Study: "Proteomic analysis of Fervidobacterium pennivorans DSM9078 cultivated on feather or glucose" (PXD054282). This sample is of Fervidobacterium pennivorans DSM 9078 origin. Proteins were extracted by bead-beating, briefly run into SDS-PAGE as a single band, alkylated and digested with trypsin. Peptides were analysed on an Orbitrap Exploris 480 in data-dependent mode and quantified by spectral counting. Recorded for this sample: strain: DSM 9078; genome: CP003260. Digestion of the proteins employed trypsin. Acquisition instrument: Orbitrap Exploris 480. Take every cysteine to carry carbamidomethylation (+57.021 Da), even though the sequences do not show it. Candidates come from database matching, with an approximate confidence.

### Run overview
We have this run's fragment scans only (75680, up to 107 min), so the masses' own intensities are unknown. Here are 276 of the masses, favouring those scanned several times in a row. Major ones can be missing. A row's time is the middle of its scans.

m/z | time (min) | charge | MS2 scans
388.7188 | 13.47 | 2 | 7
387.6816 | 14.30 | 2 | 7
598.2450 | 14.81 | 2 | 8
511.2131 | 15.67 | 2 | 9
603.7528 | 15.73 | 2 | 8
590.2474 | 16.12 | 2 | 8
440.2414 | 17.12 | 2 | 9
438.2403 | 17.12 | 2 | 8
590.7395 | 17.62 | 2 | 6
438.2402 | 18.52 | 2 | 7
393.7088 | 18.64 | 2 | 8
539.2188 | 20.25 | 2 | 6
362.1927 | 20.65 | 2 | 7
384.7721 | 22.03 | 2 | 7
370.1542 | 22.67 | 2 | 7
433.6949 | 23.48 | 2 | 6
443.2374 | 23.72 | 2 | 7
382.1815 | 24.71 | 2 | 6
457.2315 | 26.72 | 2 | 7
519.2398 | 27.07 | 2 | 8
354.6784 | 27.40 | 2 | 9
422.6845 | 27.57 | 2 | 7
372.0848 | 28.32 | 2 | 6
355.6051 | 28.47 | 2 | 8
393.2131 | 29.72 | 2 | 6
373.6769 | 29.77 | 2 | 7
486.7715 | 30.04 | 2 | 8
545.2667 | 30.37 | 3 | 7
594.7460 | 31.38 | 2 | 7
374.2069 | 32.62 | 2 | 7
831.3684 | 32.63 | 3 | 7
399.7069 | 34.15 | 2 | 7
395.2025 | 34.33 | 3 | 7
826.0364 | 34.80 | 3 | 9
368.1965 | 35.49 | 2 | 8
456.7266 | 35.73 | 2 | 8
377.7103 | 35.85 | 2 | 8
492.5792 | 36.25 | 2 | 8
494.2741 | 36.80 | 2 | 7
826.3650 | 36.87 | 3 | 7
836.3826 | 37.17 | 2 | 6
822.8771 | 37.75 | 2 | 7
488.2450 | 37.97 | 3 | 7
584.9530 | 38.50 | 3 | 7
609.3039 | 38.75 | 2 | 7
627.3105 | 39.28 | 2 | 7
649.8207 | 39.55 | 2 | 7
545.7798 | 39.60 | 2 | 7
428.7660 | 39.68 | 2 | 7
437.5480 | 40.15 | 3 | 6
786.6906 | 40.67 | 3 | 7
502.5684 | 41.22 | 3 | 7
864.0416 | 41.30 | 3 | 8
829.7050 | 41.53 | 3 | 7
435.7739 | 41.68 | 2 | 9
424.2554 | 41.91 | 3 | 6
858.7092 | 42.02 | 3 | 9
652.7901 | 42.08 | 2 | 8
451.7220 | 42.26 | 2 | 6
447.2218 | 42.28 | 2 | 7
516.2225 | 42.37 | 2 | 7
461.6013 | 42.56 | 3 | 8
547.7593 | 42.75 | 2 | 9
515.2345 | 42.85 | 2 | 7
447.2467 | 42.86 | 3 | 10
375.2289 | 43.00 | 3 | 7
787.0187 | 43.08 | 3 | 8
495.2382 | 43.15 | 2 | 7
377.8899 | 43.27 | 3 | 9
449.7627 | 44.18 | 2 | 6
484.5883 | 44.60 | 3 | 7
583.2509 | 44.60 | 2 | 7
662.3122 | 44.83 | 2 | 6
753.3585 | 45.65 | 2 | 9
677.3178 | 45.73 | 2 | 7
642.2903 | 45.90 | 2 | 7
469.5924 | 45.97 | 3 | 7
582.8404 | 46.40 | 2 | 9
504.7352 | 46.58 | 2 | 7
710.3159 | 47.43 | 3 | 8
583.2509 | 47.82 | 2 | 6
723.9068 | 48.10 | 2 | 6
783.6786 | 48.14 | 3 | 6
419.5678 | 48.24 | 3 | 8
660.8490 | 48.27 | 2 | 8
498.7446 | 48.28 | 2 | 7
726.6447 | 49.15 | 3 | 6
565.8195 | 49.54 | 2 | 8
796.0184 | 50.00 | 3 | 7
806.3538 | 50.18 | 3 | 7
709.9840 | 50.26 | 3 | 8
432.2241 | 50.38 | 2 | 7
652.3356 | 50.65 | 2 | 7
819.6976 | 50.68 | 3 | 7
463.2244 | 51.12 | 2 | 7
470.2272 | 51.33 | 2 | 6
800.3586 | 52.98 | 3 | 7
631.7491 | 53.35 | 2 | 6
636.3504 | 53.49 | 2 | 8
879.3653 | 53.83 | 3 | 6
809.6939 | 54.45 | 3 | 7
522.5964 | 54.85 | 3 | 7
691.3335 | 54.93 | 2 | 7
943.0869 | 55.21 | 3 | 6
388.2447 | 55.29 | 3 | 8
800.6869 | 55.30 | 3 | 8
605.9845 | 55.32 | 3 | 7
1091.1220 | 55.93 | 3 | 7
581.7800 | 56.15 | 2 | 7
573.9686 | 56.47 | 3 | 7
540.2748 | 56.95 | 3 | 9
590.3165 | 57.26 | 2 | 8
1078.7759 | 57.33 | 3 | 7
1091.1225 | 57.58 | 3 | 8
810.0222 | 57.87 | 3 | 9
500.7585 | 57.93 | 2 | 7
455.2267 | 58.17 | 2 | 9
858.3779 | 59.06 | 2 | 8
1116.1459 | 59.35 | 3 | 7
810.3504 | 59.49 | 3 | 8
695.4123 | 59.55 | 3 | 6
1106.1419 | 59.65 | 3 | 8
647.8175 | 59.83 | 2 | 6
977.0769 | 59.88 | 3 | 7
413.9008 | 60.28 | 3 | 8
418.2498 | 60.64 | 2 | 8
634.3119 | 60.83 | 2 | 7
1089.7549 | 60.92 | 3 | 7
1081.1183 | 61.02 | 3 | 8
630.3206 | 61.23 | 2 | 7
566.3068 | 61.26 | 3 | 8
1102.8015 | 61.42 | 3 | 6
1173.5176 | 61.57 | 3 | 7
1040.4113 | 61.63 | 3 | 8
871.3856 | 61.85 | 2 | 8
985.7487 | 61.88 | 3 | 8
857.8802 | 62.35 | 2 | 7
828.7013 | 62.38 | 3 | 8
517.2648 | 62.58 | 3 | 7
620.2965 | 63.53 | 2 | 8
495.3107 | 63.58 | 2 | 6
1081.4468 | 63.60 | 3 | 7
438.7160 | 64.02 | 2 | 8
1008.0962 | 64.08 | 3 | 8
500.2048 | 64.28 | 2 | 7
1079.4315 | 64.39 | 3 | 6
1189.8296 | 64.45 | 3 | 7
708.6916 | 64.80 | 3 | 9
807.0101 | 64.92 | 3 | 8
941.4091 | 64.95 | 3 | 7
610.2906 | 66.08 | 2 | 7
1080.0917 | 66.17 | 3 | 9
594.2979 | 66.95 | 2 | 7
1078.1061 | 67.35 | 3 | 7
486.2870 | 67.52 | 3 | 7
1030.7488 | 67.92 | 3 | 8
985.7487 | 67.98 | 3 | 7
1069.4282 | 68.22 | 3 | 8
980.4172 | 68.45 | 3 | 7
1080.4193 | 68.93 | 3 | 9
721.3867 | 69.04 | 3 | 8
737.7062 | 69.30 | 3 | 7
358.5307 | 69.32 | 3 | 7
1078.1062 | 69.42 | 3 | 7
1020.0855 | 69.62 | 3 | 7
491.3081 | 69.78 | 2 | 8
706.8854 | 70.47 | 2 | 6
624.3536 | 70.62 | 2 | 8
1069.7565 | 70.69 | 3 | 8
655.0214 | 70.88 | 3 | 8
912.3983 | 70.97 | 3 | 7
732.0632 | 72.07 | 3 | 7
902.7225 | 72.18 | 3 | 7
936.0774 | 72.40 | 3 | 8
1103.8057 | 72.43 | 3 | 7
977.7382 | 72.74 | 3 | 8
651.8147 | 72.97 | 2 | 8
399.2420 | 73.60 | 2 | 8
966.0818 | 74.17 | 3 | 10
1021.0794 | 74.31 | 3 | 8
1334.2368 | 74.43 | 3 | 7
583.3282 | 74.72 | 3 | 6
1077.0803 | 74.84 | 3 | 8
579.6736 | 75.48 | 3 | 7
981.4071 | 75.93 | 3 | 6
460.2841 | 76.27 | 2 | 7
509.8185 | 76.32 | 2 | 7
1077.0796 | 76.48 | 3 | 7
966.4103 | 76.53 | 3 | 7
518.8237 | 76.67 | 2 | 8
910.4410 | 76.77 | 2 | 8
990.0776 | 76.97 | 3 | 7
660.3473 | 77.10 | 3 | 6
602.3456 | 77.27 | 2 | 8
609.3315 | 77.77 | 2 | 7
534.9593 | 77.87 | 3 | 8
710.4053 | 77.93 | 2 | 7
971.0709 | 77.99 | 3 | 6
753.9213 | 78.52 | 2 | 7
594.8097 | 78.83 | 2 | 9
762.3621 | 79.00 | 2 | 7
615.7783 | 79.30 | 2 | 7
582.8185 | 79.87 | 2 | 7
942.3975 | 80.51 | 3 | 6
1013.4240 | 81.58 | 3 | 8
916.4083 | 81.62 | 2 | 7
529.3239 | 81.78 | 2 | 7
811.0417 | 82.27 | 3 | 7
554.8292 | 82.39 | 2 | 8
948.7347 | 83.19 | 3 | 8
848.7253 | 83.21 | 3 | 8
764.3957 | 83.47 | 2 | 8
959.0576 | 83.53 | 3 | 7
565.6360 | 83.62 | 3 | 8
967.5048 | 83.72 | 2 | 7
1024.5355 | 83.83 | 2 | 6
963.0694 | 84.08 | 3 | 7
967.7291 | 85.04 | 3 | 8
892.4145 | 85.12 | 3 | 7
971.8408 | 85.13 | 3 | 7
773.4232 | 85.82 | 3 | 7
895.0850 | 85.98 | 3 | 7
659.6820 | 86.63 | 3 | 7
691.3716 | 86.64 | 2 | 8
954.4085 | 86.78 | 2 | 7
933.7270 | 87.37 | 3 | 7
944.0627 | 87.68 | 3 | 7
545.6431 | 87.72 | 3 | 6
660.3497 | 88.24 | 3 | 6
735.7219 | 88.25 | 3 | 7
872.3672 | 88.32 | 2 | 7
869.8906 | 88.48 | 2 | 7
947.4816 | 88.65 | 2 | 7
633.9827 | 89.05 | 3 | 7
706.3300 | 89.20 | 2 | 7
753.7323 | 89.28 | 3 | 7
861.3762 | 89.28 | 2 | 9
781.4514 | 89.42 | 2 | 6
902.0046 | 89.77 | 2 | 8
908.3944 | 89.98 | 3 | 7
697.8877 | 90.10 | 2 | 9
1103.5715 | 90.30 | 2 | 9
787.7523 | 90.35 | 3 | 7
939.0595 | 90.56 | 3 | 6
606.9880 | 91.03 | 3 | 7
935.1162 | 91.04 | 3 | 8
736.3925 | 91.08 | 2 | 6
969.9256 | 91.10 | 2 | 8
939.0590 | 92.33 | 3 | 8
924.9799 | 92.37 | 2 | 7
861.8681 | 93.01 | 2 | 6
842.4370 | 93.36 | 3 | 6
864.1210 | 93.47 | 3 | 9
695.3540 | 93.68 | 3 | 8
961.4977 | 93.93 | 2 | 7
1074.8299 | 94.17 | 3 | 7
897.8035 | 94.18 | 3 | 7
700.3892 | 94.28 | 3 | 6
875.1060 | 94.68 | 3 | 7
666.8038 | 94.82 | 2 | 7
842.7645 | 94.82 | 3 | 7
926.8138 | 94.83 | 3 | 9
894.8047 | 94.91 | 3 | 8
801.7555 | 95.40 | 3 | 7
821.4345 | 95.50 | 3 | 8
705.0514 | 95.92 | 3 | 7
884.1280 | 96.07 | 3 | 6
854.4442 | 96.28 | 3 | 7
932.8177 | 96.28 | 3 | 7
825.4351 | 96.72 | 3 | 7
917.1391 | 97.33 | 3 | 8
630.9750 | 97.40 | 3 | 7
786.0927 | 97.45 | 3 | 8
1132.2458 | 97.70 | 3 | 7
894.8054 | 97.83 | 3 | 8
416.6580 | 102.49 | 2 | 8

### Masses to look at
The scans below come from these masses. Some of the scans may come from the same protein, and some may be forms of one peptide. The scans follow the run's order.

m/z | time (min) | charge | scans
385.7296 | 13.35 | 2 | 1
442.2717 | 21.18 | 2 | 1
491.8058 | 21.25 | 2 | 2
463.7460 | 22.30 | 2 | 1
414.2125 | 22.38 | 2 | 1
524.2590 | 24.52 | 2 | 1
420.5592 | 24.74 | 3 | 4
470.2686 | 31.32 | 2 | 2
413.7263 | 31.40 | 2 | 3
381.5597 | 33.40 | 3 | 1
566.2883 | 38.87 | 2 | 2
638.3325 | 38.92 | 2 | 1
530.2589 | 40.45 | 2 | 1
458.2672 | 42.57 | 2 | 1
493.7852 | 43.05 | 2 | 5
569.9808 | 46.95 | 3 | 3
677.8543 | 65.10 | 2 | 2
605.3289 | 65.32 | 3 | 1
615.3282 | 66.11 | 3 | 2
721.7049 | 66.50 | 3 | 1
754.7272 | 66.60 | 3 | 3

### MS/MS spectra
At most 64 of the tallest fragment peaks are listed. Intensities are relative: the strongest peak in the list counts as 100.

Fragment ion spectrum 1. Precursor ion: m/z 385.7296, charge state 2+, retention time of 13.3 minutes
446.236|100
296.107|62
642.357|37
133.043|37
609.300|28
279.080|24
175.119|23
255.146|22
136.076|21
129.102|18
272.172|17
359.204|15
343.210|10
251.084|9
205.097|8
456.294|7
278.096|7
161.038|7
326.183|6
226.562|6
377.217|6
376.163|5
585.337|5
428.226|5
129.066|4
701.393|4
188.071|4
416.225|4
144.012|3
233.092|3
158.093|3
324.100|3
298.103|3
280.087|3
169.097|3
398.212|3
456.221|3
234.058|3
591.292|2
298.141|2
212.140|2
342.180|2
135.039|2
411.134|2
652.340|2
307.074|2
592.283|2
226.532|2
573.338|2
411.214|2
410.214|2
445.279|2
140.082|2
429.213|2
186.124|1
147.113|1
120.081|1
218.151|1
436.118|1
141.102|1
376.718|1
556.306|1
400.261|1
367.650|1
ID: KGEIPAR - 0.90; else KGEIAPR - 0.10
Two adjacent residues could be the other way round.
Labelled peaks for the first candidate:
158.093 → y1-NH3
169.097 → b2-NH3
175.119 → y1
186.124 → b2
298.141 → b3-NH3
326.183 → y3-NH3
343.210 → y3
377.217 → precursor-NH3²⁺
456.294 → y4
585.337 → y5
642.357 → y6

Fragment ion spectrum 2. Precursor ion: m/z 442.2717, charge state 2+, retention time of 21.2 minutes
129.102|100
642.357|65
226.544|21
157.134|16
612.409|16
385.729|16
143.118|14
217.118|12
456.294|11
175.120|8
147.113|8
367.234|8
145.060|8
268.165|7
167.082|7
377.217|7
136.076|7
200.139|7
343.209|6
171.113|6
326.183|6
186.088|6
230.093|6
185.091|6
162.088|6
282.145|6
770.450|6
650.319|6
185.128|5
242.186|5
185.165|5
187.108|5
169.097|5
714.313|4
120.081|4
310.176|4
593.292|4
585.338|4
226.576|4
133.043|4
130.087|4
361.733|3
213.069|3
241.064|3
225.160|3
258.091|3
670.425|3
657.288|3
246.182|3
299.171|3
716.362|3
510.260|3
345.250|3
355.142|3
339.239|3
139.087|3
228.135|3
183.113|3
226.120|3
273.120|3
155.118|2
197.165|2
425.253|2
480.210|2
Compared with scan 1, the neutral mass is about 113.08 Da heavier. Shared peaks include that scan's y1, y3, y4, y5 and y6.
ID: LKGEIPAR - 0.99
Labelled peaks:
175.120 → y1
225.160 → b2-NH3
242.186 → b2
326.183 → y3-NH3
343.209 → y3
377.217 → y7-NH3²⁺
385.729 → y7²⁺
456.294 → y4
585.338 → y5
642.357 → y6
770.450 → y7

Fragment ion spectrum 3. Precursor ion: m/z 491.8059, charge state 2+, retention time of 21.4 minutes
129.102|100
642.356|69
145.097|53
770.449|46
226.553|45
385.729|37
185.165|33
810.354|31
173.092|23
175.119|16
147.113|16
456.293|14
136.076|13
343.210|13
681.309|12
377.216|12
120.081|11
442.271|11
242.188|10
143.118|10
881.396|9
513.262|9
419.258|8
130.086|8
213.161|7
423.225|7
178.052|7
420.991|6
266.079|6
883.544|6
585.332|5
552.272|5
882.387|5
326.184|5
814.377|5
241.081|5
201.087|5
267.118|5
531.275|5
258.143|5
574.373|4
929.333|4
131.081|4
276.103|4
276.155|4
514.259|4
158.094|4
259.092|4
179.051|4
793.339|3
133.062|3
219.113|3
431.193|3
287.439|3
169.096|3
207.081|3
Compared with scan 2, this peptide measures about 99.07 Da heavier. Recurring here: that scan's y1, y3, y4, y5, y6, y7 and y7²⁺.
ID: VLKGEIPAR - 0.99
Labelled peaks:
158.094 → y1-NH3
175.119 → y1
185.165 → a2
213.161 → b2
326.184 → y3-NH3
343.210 → y3
377.216 → y7-NH3²⁺
385.729 → y7²⁺
442.271 → y8²⁺
456.293 → y4
585.332 → y5
642.356 → y6
770.449 → y7
883.544 → y8

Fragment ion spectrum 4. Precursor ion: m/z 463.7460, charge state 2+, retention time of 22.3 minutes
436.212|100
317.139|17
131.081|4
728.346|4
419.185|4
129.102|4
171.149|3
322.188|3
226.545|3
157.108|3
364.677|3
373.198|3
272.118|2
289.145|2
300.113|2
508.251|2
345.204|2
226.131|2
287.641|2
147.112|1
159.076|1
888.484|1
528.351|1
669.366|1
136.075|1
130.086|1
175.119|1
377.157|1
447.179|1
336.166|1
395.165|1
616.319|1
ID: VVGPHDFR - 0.85; else something unlisted - 0.15
Labelled peaks:
157.108 → y1-H2O
171.149 → a2
175.119 → y1
287.641 → y4²⁺
322.188 → y2
336.166 → y5²⁺
364.677 → y6²⁺
728.346 → y6

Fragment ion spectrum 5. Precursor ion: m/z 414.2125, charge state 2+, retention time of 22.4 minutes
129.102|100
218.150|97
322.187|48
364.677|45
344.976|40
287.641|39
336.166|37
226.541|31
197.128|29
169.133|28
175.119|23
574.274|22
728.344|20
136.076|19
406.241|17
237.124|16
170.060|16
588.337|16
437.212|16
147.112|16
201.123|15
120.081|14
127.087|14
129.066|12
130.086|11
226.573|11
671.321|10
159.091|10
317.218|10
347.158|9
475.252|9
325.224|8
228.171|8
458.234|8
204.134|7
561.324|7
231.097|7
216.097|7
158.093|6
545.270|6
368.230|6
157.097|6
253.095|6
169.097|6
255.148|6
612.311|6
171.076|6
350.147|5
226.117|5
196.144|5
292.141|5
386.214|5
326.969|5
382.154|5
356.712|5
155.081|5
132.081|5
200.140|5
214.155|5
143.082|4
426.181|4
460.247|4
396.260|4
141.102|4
Against scan 4, the neutral mass is about 99.07 Da lighter. Shared peaks include scan 4's y1, y2, y4²⁺, y5²⁺, y6 and y6²⁺.
ID: VGPHDFR - 0.99
Labelled peaks:
120.081 → F immonium
129.102 → a2
157.097 → b2
158.093 → y1-NH3
175.119 → y1
287.641 → y4²⁺
292.141 → internal GPH
322.187 → y2
336.166 → y5²⁺
350.147 → internal PHD
364.677 → y6²⁺
437.212 → y3
574.274 → y4
671.321 → y5
728.344 → y6

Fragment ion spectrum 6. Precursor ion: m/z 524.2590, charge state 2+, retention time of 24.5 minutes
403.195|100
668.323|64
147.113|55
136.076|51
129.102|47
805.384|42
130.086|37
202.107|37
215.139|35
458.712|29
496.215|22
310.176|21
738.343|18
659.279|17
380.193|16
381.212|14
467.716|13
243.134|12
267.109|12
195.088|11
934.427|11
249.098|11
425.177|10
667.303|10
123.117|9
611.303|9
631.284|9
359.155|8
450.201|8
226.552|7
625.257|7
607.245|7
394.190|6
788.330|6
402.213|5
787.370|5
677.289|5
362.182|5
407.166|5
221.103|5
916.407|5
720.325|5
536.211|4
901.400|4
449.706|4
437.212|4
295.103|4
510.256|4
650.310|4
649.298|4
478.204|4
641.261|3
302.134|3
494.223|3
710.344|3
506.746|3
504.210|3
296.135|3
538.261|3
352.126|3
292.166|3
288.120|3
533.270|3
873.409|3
ID: IEHGTEAYK - 0.99
Labelled peaks:
129.102 → y1-H2O
130.086 → y1-NH3
136.076 → Y immonium
147.113 → y1
195.088 → internal HG
215.139 → a2
243.134 → b2
249.098 → internal EH-H2O
267.109 → internal EH
288.120 → internal GTE
292.166 → y2-H2O
296.135 → internal HGT
302.134 → internal TEA
310.176 → y2
359.155 → internal GTEA
362.182 → b3-H2O
380.193 → b3
381.212 → y3
394.190 → y7-H2O²⁺
403.195 → y7²⁺
425.177 → internal EHGT
437.212 → b4
458.712 → y8-H2O²⁺
467.716 → y8²⁺
510.256 → y4
538.261 → b5
611.303 → y5
649.298 → b6-H2O
650.310 → y6-H2O
667.303 → b6
668.323 → y6
710.344 → a7
720.325 → b7-H2O
738.343 → b7
787.370 → y7-H2O
805.384 → y7
873.409 → a8
901.400 → b8
916.407 → y8-H2O
934.427 → y8

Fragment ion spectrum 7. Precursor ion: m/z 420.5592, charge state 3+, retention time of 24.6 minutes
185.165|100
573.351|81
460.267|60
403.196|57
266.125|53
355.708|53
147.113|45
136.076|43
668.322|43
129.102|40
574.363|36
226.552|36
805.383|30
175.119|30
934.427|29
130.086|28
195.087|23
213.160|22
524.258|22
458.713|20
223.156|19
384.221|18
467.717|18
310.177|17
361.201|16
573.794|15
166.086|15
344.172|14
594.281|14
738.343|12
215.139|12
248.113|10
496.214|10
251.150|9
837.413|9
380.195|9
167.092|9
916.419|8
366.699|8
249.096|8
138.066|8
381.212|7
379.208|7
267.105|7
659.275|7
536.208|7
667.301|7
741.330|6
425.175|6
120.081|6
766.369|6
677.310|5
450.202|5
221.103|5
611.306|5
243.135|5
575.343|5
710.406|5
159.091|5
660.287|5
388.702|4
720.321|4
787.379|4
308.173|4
ID: IVIEHGTEAYK - 0.50; else LVIEHGTEAYK - 0.50
I/L variants: identical fragment masses.
Labelled peaks for the first candidate:
129.102 → y1-H2O
130.086 → y1-NH3
136.076 → Y immonium
147.113 → y1
167.092 → internal HG-CO
185.165 → a2
195.087 → internal HG
213.160 → b2
215.139 → internal IE-CO
243.135 → internal IE
310.177 → y2
380.195 → internal IEH
381.212 → y3
403.196 → y7²⁺
425.175 → internal EHGT
458.713 → y8-H2O²⁺
467.717 → y8²⁺
524.258 → y9²⁺
573.794 → y10²⁺
594.281 → y5-NH3
611.306 → y5
668.322 → y6
787.379 → y7-H2O
805.383 → y7
916.419 → y8-H2O
934.427 → y8

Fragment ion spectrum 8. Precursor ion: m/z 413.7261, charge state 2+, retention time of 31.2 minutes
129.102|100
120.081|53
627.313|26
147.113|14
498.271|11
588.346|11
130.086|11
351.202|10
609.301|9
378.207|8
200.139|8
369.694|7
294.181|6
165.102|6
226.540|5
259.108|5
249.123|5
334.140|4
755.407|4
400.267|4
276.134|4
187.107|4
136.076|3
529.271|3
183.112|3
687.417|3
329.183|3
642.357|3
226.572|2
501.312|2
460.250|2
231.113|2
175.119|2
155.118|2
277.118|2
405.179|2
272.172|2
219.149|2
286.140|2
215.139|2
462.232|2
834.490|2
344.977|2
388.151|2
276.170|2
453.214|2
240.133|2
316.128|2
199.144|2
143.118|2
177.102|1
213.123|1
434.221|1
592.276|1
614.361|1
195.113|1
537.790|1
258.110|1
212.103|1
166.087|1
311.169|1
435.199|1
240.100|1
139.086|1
ID: AKEFGFK - 0.99
Labelled peaks:
120.081 → F immonium
129.102 → y1-H2O
130.086 → y1-NH3
147.113 → y1
183.112 → b2-NH3
200.139 → b2
249.123 → internal EF-CO
259.108 → internal EF-H2O
276.170 → y2-H2O
277.118 → internal EF
294.181 → y2
311.169 → b3-H2O
316.128 → internal EFG-H2O
329.183 → b3
334.140 → internal EFG
351.202 → y3
369.694 → y6-NH3²⁺
378.207 → y6²⁺
462.232 → internal KEFG
498.271 → y4
609.301 → y5-H2O
627.313 → y5
755.407 → y6

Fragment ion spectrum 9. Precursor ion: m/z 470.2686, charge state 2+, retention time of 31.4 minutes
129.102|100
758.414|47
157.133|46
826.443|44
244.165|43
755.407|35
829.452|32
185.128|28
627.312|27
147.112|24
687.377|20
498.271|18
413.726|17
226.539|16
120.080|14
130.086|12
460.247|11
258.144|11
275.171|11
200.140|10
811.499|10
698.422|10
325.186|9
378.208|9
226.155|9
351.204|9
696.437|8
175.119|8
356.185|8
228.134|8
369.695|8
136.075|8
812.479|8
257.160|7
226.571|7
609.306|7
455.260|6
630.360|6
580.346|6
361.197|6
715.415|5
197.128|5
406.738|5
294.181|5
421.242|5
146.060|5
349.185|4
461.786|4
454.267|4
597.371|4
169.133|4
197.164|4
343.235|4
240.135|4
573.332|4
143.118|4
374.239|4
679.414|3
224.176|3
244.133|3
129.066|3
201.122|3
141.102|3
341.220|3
Compared with scan 8, the neutral mass is about 113.09 Da heavier. The peaks in common include scan 8's y1, y2, y3, y4, y5, y6 and y6²⁺.
ID: IAKEFGFK - 0.99
Labelled peaks:
120.080 → F immonium
129.102 → y1-H2O
130.086 → y1-NH3
147.112 → y1
157.133 → a2
185.128 → b2
294.181 → y2
351.204 → y3
369.695 → y6-NH3²⁺
378.208 → y6²⁺
413.726 → y7²⁺
498.271 → y4
609.306 → y5-H2O
627.312 → y5
755.407 → y6
826.443 → y7
Further peaks fit a co-eluting peptide: KLNLQVPK/2 at m/z 470.30, with y2 244.165, y3 343.235, b5 597.371, b6 696.437, y6 698.422, y7 811.499

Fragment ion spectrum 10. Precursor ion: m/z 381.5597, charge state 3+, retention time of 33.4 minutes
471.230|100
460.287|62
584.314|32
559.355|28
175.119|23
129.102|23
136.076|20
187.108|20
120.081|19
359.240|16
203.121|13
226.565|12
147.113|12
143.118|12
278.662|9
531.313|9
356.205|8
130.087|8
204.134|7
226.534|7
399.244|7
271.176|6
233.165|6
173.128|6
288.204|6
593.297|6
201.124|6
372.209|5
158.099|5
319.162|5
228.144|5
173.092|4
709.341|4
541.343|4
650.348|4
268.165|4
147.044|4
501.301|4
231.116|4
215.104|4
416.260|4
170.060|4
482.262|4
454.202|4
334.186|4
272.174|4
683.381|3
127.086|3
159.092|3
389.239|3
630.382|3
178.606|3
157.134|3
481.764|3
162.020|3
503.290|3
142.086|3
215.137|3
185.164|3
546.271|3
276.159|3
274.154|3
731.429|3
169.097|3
ID: RAQDIVTAIR - 0.99
Labelled peaks:
173.092 → internal TA
173.128 → internal VT-CO
175.119 → y1
178.606 → b3²⁺
201.124 → internal VT
228.144 → b2
271.176 → y2-NH3
288.204 → y2
356.205 → b3
359.240 → y3
454.202 → b4-NH3
460.287 → y4
471.230 → b4
541.343 → y5-H2O
559.355 → y5
584.314 → b5
683.381 → b6

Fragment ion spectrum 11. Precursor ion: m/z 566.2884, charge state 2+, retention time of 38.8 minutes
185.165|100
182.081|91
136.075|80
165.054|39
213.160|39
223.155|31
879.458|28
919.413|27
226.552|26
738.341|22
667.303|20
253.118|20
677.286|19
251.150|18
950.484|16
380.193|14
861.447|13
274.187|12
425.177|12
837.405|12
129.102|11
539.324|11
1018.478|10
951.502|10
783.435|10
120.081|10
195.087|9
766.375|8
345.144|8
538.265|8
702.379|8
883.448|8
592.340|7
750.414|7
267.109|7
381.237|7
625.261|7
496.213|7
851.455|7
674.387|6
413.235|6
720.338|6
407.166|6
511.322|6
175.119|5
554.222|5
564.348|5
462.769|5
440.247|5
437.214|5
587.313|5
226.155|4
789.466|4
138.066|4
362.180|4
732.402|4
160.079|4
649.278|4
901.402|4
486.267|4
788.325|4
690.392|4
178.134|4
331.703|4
ID: IVIEHGTEAY - 0.50; else LVIEHGTEAY - 0.50
I/L variants: identical fragment masses.
Labelled peaks for the first candidate:
136.075 → Y immonium
182.081 → y1
185.165 → a2
195.087 → internal HG
213.160 → b2
253.118 → y2
267.109 → internal EH
362.180 → internal IEH-H2O
380.193 → internal IEH
425.177 → internal EHGT
437.214 → internal IEHG
564.348 → a5
592.340 → b5
677.286 → y6
732.402 → b7-H2O
750.414 → b7
788.325 → y7-H2O
851.455 → a8
861.447 → b8-H2O
879.458 → b8
901.402 → y8-H2O
919.413 → y8
950.484 → b9
1018.478 → y9

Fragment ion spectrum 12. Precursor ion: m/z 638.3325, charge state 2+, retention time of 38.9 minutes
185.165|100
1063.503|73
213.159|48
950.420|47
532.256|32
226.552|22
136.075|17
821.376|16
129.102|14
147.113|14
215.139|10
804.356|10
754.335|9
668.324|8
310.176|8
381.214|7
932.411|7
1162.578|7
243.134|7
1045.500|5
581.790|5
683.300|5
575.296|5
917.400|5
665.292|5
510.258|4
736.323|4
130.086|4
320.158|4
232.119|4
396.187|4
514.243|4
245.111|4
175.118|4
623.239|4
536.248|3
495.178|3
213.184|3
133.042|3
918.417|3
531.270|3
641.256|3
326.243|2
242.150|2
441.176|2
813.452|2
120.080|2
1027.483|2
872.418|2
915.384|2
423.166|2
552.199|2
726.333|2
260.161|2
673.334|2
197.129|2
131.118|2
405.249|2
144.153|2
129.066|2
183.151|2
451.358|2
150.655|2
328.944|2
ID: IVIEH(ox)GTEAYK - 0.45; else LVIEH(ox)GTEAYK - 0.45
I/L variants: identical fragment masses.
Labelled peaks for the first candidate:
129.102 → y1-H2O
130.086 → y1-NH3
136.075 → Y immonium
147.113 → y1
185.165 → a2
213.159 → b2
215.139 → internal IE-CO
243.134 → internal IE
310.176 → y2
326.243 → b3
381.214 → y3
396.187 → internal IEH(ox)
441.176 → internal EH(ox)GT
510.258 → y4
532.256 → y9²⁺
581.790 → y10²⁺
668.324 → y6
804.356 → y7-NH3
821.376 → y7
932.411 → y8-H2O
950.420 → y8
1045.500 → y9-H2O
1063.503 → y9
1162.578 → y10

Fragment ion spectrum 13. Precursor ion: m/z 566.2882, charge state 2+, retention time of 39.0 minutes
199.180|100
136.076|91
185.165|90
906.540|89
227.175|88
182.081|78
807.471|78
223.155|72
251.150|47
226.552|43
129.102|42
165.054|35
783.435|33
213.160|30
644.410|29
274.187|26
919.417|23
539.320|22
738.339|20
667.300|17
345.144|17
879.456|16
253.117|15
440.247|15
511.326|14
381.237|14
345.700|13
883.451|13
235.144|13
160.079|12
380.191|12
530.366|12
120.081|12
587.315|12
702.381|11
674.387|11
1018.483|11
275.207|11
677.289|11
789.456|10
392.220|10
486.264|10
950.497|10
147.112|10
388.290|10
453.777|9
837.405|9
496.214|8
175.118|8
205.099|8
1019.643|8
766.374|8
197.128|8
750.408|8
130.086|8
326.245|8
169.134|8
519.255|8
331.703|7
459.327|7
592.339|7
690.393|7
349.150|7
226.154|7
ID: IVIEHGTEAY - 0.50; else LVIEHGTEAY - 0.50
I/L variants: identical fragment masses.
Labelled peaks for the first candidate:
136.076 → Y immonium
182.081 → y1
185.165 → a2
213.160 → b2
253.117 → y2
326.245 → b3
380.191 → internal IEH
592.339 → b5
677.289 → y6
750.408 → b7
879.456 → b8
919.417 → y8
950.497 → b9
1018.483 → y9

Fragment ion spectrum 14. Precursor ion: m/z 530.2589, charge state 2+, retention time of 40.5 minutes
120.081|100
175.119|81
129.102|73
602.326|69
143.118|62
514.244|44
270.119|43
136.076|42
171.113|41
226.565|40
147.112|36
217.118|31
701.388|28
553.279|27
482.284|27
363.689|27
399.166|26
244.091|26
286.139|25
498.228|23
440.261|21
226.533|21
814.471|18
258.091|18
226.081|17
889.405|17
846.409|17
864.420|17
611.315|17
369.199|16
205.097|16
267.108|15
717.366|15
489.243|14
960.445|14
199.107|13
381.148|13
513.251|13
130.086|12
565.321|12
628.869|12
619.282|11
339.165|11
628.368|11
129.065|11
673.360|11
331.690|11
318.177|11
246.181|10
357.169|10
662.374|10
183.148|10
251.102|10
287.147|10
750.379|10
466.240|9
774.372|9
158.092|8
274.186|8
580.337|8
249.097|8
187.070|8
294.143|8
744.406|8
ID: VADYLVEHN - 0.99
Labelled peaks:
136.076 → Y immonium
143.118 → a2
171.113 → b2
270.119 → y2
286.139 → b3
381.148 → y3-H2O
399.166 → y3
498.228 → y4
611.315 → y5
774.372 → y6
889.405 → y7
960.445 → y8

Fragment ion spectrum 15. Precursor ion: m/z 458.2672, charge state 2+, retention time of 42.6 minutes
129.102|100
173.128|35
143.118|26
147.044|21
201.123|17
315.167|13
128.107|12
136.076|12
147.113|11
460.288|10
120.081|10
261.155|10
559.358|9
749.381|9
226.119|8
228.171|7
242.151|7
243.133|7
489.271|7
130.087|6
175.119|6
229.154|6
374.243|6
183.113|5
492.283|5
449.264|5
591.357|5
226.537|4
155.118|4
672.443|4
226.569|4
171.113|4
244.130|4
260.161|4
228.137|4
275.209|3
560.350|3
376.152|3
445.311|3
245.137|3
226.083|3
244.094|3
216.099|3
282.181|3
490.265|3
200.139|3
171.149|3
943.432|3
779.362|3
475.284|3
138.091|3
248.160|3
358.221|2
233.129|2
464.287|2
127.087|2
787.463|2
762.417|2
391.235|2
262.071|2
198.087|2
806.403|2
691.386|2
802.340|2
Against scan 10, the neutral mass is about 227.14 Da lighter. Shared peaks include that scan's y1, y4 and y5. Moved by the same mass: scan 10's b4 to 244.094 (b2 here).
ID: QDIVTAIR - 0.85; else something unlisted - 0.15
Labelled peaks:
175.119 → y1
216.099 → a2
226.083 → b2-H2O
244.094 → b2
449.264 → precursor-H2O²⁺
460.288 → y4
559.358 → y5
672.443 → y6
787.463 → y7

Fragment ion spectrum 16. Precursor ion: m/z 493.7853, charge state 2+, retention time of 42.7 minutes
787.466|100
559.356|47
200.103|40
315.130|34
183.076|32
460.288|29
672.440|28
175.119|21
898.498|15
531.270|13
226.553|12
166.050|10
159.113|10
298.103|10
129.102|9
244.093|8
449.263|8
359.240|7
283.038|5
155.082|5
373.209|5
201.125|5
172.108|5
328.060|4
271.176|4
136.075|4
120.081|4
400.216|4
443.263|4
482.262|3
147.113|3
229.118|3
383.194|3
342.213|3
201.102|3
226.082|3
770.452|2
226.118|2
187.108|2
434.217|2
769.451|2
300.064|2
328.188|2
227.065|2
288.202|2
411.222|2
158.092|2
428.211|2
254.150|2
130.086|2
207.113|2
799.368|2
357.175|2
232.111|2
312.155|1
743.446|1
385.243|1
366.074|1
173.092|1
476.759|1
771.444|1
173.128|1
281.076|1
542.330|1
Relative to scan 15, the neutral mass is about 71.04 Da heavier. The peaks in common include that scan's y1, y4, y5, y6 and y7. Moved by the same mass: scan 15's b2 to 315.130 (b3 here).
ID: AQDIVTAIR - 0.99
Labelled peaks:
155.082 → internal TA-H2O
158.092 → y1-NH3
172.108 → a2
173.092 → internal TA
173.128 → internal VT-CO
175.119 → y1
183.076 → b2-NH3
200.103 → b2
201.125 → internal VT
229.118 → internal DI
244.093 → internal QD
271.176 → y2-NH3
288.202 → y2
298.103 → b3-NH3
315.130 → b3
328.188 → internal DIV
342.213 → y3-NH3
357.175 → internal QDI
359.240 → y3
385.243 → internal IVTA
400.216 → a4
428.211 → b4
443.263 → y4-NH3
449.263 → y8-H2O²⁺
460.288 → y4
542.330 → y5-NH3
559.356 → y5
672.440 → y6
769.451 → y7-H2O
787.466 → y7
898.498 → y8-NH3

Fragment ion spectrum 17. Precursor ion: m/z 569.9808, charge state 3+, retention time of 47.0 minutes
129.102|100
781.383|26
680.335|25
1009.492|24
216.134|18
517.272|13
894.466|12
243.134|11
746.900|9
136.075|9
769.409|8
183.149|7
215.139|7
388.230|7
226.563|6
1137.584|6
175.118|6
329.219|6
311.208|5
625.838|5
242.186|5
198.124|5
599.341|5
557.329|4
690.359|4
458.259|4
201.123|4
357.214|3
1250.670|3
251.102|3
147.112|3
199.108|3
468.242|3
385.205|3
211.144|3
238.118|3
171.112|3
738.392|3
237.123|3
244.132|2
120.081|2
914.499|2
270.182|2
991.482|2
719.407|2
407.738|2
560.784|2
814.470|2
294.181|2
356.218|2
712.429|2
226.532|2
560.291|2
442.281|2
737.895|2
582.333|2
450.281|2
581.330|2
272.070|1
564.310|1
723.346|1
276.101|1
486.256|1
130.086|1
ID: SKIELKDLTYENVR - 0.99
Labelled peaks:
136.075 → Y immonium
175.118 → y1
198.124 → b2-H2O
199.108 → b2-NH3
215.139 → internal LT
216.134 → b2
242.186 → internal KI
243.134 → internal IE
311.208 → b3-H2O
329.219 → b3
356.218 → internal IEL
357.214 → internal LKD
388.230 → y3
407.738 → b7²⁺
458.259 → b4
486.256 → internal ELKD
517.272 → y4
560.291 → y9-H2O²⁺
560.784 → y9-NH3²⁺
564.310 → precursor-NH3³⁺
625.838 → y10²⁺
680.335 → y5
690.359 → y11²⁺
737.895 → y12-H2O²⁺
738.392 → y12-NH3²⁺
746.900 → y12²⁺
781.383 → y6
814.470 → b7
894.466 → y7
991.482 → y8-H2O
1009.492 → y8
1137.584 → y9
1250.670 → y10

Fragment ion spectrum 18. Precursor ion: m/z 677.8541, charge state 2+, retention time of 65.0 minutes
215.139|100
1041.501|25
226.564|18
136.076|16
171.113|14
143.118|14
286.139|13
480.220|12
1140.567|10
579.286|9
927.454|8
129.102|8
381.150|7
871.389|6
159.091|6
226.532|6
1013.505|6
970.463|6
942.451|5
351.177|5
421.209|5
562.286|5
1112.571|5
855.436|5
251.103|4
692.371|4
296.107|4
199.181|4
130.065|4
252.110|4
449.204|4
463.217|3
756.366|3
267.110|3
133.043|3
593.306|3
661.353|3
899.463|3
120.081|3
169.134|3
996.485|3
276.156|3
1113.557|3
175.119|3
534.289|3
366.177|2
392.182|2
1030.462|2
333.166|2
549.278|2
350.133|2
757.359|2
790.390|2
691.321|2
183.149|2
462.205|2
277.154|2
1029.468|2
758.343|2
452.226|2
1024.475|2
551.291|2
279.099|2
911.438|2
ID: VADYLVEHNVPV - 0.99
Labelled peaks:
136.076 → Y immonium
143.118 → a2
171.113 → b2
215.139 → y2
251.103 → internal DY-CO
252.110 → internal HN
267.110 → internal EH
277.154 → internal YL
279.099 → internal DY
286.139 → b3
350.133 → internal ADY
351.177 → internal HNV
366.177 → internal VEH
381.150 → internal EHN
392.182 → internal DYL
421.209 → a4
449.204 → b4
463.217 → internal ADYL
480.220 → internal VEHN
534.289 → a5
562.286 → b5
661.353 → b6
790.390 → b7
899.463 → a8
927.454 → b8
1013.505 → a9
1024.475 → b9-NH3
1041.501 → b9
1112.571 → a10
1140.567 → b10

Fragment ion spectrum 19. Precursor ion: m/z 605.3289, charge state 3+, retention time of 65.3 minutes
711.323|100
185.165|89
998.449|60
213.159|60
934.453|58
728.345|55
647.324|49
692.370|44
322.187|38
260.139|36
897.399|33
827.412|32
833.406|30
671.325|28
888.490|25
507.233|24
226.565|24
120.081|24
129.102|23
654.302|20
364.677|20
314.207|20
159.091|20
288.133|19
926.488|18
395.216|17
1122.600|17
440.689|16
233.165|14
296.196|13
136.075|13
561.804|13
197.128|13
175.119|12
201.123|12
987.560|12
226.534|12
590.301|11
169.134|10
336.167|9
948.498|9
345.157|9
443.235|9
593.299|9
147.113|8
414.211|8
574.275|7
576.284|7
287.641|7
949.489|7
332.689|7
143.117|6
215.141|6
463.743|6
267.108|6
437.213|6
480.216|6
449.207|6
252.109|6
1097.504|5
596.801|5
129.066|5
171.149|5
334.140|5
Compared with scan 4, this peptide measures about 887.49 Da heavier. Shared peaks include scan 4's y1, y2, y4²⁺, y5²⁺, y6 and y6²⁺.
ID: LVEHNVPVVVGPHDFR - 0.99
Labelled peaks:
120.081 → F immonium
169.134 → internal VP-CO
175.119 → y1
185.165 → a2
197.128 → internal VP
213.159 → b2
252.109 → internal HN
267.108 → internal EH
287.641 → y4²⁺
296.196 → internal VPV
314.207 → a3
322.187 → y2
336.167 → y5²⁺
364.677 → y6²⁺
395.216 → b7²⁺
414.211 → y7²⁺
437.213 → y3
463.743 → y8²⁺
480.216 → internal VEHN
561.804 → y10²⁺
574.275 → y4
576.284 → b5-NH3
593.299 → b5
654.302 → y5-NH3
671.325 → y5
692.370 → b6
711.323 → y6-NH3
728.345 → y6
827.412 → y7
888.490 → b8
926.488 → y8
987.560 → b9
1122.600 → y10

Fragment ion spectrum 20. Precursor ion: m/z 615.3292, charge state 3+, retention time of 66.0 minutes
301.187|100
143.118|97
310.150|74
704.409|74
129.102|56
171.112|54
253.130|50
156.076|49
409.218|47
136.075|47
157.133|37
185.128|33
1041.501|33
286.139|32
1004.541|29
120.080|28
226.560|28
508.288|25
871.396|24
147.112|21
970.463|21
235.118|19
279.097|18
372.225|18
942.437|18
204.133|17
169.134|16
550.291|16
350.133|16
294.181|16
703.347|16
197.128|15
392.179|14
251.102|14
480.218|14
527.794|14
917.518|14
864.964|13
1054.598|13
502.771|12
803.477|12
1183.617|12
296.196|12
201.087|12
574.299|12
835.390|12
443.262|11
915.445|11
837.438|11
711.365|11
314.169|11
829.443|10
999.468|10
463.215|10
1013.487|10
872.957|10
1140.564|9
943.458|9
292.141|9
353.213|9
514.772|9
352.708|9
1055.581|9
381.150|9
Against scan 18, the neutral mass is about 489.27 Da heavier. Recurring here: scan 18's b2, b3, b9 and b10. Moved by the same mass: scan 18's y2 to 704.409 (y7 here).
ID: VADYLVEHNVPVVVGPH - 0.99
Labelled peaks:
136.075 → Y immonium
143.118 → a2
156.076 → y1
169.134 → internal VP-CO
171.112 → b2
197.128 → internal VP
235.118 → y2-H2O
251.102 → internal DY-CO
253.130 → y2
279.097 → internal DY
286.139 → b3
292.141 → y3-H2O
296.196 → internal VPV
310.150 → y3
350.133 → internal ADY
352.708 → y7²⁺
381.150 → internal EHN
392.179 → internal DYL
409.218 → y4
463.215 → internal ADYL
480.218 → internal VEHN
508.288 → y5
527.794 → y10²⁺
704.409 → y7
803.477 → y8
837.438 → y15²⁺
872.957 → y16²⁺
917.518 → y9
1041.501 → b9
1140.564 → b10
1183.617 → y11

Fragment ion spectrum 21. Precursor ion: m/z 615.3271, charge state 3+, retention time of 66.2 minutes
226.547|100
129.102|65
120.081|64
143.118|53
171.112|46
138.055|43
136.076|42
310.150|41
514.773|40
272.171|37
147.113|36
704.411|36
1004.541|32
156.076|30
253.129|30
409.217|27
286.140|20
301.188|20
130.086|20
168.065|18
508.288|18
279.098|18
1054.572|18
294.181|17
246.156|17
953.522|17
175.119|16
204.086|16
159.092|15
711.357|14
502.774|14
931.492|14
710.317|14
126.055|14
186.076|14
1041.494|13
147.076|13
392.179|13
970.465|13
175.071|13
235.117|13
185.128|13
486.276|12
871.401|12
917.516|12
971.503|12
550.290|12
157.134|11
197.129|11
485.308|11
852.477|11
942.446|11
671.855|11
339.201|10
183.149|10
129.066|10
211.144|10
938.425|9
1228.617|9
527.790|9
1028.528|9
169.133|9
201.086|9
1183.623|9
Same precursor as scan 20 and at about the same time. Shared peaks include scan 20's y2, y3, y4, y5, y7, y9, y10²⁺ and y11.
ID: VADYLVEHNVPVVVGPH - 0.99
Labelled peaks:
136.076 → Y immonium
143.118 → a2
156.076 → y1
171.112 → b2
235.117 → y2-H2O
253.129 → y2
286.140 → b3
310.150 → y3
392.179 → internal DYL
409.217 → y4
508.288 → y5
527.790 → y10²⁺
704.411 → y7
917.516 → y9
1041.494 → b9
1054.572 → y10
1183.623 → y11

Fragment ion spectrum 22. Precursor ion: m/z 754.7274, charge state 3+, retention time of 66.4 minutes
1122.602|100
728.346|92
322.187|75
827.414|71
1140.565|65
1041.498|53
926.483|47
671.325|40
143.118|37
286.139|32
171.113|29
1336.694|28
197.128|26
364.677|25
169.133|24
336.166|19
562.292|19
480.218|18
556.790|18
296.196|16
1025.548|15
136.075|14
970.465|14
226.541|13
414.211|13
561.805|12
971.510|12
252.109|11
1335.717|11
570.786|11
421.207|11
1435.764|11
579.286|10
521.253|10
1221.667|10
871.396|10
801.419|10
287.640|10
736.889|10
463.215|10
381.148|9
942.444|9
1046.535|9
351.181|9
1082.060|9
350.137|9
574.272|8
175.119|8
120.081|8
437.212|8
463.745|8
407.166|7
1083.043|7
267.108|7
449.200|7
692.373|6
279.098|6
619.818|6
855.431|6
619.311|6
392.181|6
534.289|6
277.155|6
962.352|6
Against scan 20, the neutral mass is about 418.19 Da heavier. Recurring here: scan 20's b2, b3, b9 and b10. Moved by the same mass: that scan's y1 to 574.272 (y4 here), y2 to 671.325 (y5 here), y3 to 728.346 (y6 here), y4 to 827.414 (y7 here), y5 to 926.483 (y8 here).
ID: VADYLVEHNVPVVVGPHDFR - 0.99
Labelled peaks:
120.081 → F immonium
136.075 → Y immonium
143.118 → a2
169.133 → internal VP-CO
171.113 → b2
175.119 → y1
197.128 → internal VP
252.109 → internal HN
267.108 → internal EH
277.155 → internal YL
279.098 → internal DY
286.139 → b3
287.640 → y4²⁺
296.196 → internal VPV
322.187 → y2
336.166 → y5²⁺
350.137 → internal ADY
364.677 → y6²⁺
381.148 → internal EHN
392.181 → internal DYL
407.166 → internal GPHD
414.211 → y7²⁺
421.207 → a4
437.212 → y3
449.200 → b4
463.215 → internal ADYL
463.745 → y8²⁺
480.218 → internal VEHN
521.253 → b9²⁺
534.289 → a5
561.805 → y10²⁺
562.292 → b5
570.786 → b10²⁺
574.272 → y4
619.311 → b11²⁺
619.818 → b11²⁺ iso1
671.325 → y5
728.346 → y6
736.889 → y13²⁺
801.419 → y14²⁺
827.414 → y7
926.483 → y8
1025.548 → y9
1041.498 → b9
1046.535 → y18²⁺
1082.060 → y19²⁺
1122.602 → y10
1140.565 → b10
1221.667 → y11
1335.717 → y12
1336.694 → b12
1435.764 → b13

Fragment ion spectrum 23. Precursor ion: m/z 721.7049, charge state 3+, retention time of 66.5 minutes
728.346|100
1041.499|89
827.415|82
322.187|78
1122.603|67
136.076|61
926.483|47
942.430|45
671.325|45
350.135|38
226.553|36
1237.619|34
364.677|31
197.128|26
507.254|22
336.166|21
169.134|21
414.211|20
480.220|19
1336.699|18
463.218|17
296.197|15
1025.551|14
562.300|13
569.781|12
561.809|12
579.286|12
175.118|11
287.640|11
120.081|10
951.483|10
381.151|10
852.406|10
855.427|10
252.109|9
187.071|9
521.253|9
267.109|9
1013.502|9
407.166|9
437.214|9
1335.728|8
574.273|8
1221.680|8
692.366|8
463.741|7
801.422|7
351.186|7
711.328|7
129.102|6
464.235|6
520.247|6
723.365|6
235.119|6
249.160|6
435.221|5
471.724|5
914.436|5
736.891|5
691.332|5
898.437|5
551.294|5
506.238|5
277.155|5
Relative to scan 22, this peptide measures about 99.07 Da lighter. The peaks in common include that scan's y7²⁺, y8, y8²⁺, y9, y10, y10²⁺, y11 and y13²⁺. Shifted by that mass, divided by the ion's charge: that scan's b3 to 187.071 (b2 here), b4 to 350.135 (b3 here), b5 to 463.218 (b4 here), b9 to 942.430 (b8 here), b9²⁺ to 471.724 (b8²⁺ here).
ID: ADYLVEHNVPVVVGPHDFR - 0.99
Labelled peaks:
120.081 → F immonium
136.076 → Y immonium
169.134 → internal VP-CO
175.118 → y1
187.071 → b2
197.128 → internal VP
235.119 → internal PH
249.160 → internal YL-CO
252.109 → internal HN
267.109 → internal EH
277.155 → internal YL
287.640 → y4²⁺
296.197 → internal VPV
322.187 → y2
336.166 → y5²⁺
350.135 → b3
364.677 → y6²⁺
381.151 → internal EHN
407.166 → internal GPHD
414.211 → y7²⁺
435.221 → a4
437.214 → y3
463.218 → b4
463.741 → y8²⁺
471.724 → b8²⁺
480.220 → internal VEHN
521.253 → b9²⁺
561.809 → y10²⁺
569.781 → b10²⁺
574.273 → y4
671.325 → y5
691.332 → b6
728.346 → y6
736.891 → y13²⁺
827.415 → y7
855.427 → b16-NH3²⁺
914.436 → a8
926.483 → y8
942.430 → b8
1013.502 → a9
1025.551 → y9
1041.499 → b9
1122.603 → y10
1221.680 → y11
1237.619 → b11
1336.699 → b12

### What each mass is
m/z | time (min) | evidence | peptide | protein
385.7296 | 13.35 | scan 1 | KGEIPAR | Amidohydrolase, imidazolonepropionase (H9UB97)
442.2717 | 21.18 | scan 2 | LKGEIPAR | Amidohydrolase, imidazolonepropionase (H9UB97)
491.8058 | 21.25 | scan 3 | VLKGEIPAR | Amidohydrolase, imidazolonepropionase (H9UB97)
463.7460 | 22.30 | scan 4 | VVGPHDFR | Amidohydrolase, imidazolonepropionase (H9UB97)
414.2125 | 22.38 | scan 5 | VGPHDFR | Amidohydrolase, imidazolonepropionase (H9UB97)
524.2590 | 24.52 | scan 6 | IEHGTEAYK | Amidohydrolase, imidazolonepropionase (H9UB97)
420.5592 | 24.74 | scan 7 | IVIEHGTEAYK (I or L uncertain) | Amidohydrolase, imidazolonepropionase (H9UB97)
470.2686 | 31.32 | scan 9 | IAKEFGFK | Amidohydrolase, imidazolonepropionase (H9UB97)
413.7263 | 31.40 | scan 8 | AKEFGFK | Amidohydrolase, imidazolonepropionase (H9UB97)
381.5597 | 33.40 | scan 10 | RAQDIVTAIR | Amidohydrolase, imidazolonepropionase (H9UB97)
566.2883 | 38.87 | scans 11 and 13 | IVIEHGTEAY (I or L uncertain) | Amidohydrolase, imidazolonepropionase (H9UB97)
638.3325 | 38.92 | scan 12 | IVIEH(ox)GTEAYK (I or L uncertain) | Amidohydrolase, imidazolonepropionase (H9UB97)
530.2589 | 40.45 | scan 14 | VADYLVEHN | Amidohydrolase, imidazolonepropionase (H9UB97)
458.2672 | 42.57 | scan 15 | QDIVTAIR | Amidohydrolase, imidazolonepropionase (H9UB97)
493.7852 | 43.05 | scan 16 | AQDIVTAIR | Amidohydrolase, imidazolonepropionase (H9UB97)
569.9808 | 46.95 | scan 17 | SKIELKDLTYENVR | Amidohydrolase, imidazolonepropionase (H9UB97)
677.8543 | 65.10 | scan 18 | VADYLVEHNVPV | Amidohydrolase, imidazolonepropionase (H9UB97)
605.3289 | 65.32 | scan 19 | LVEHNVPVVVGPHDFR | Amidohydrolase, imidazolonepropionase (H9UB97)
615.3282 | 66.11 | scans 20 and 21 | VADYLVEHNVPVVVGPH | Amidohydrolase, imidazolonepropionase (H9UB97)
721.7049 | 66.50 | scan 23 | ADYLVEHNVPVVVGPHDFR | Amidohydrolase, imidazolonepropionase (H9UB97)
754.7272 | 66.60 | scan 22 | VADYLVEHNVPVVVGPHDFR | Amidohydrolase, imidazolonepropionase (H9UB97)

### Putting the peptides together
- Scans 1, 2, 3, 4, 5, 6, 7, 8, 9, 10, 11, 12, 13, 14, 15, 16, 17, 18, 19, 20, 21, 22 and 23: 20 peptides of Amidohydrolase, imidazolonepropionase (Ferpe_0662, H9UB97). These scans cover residues 213-221 and 226-288 of its 386 residues.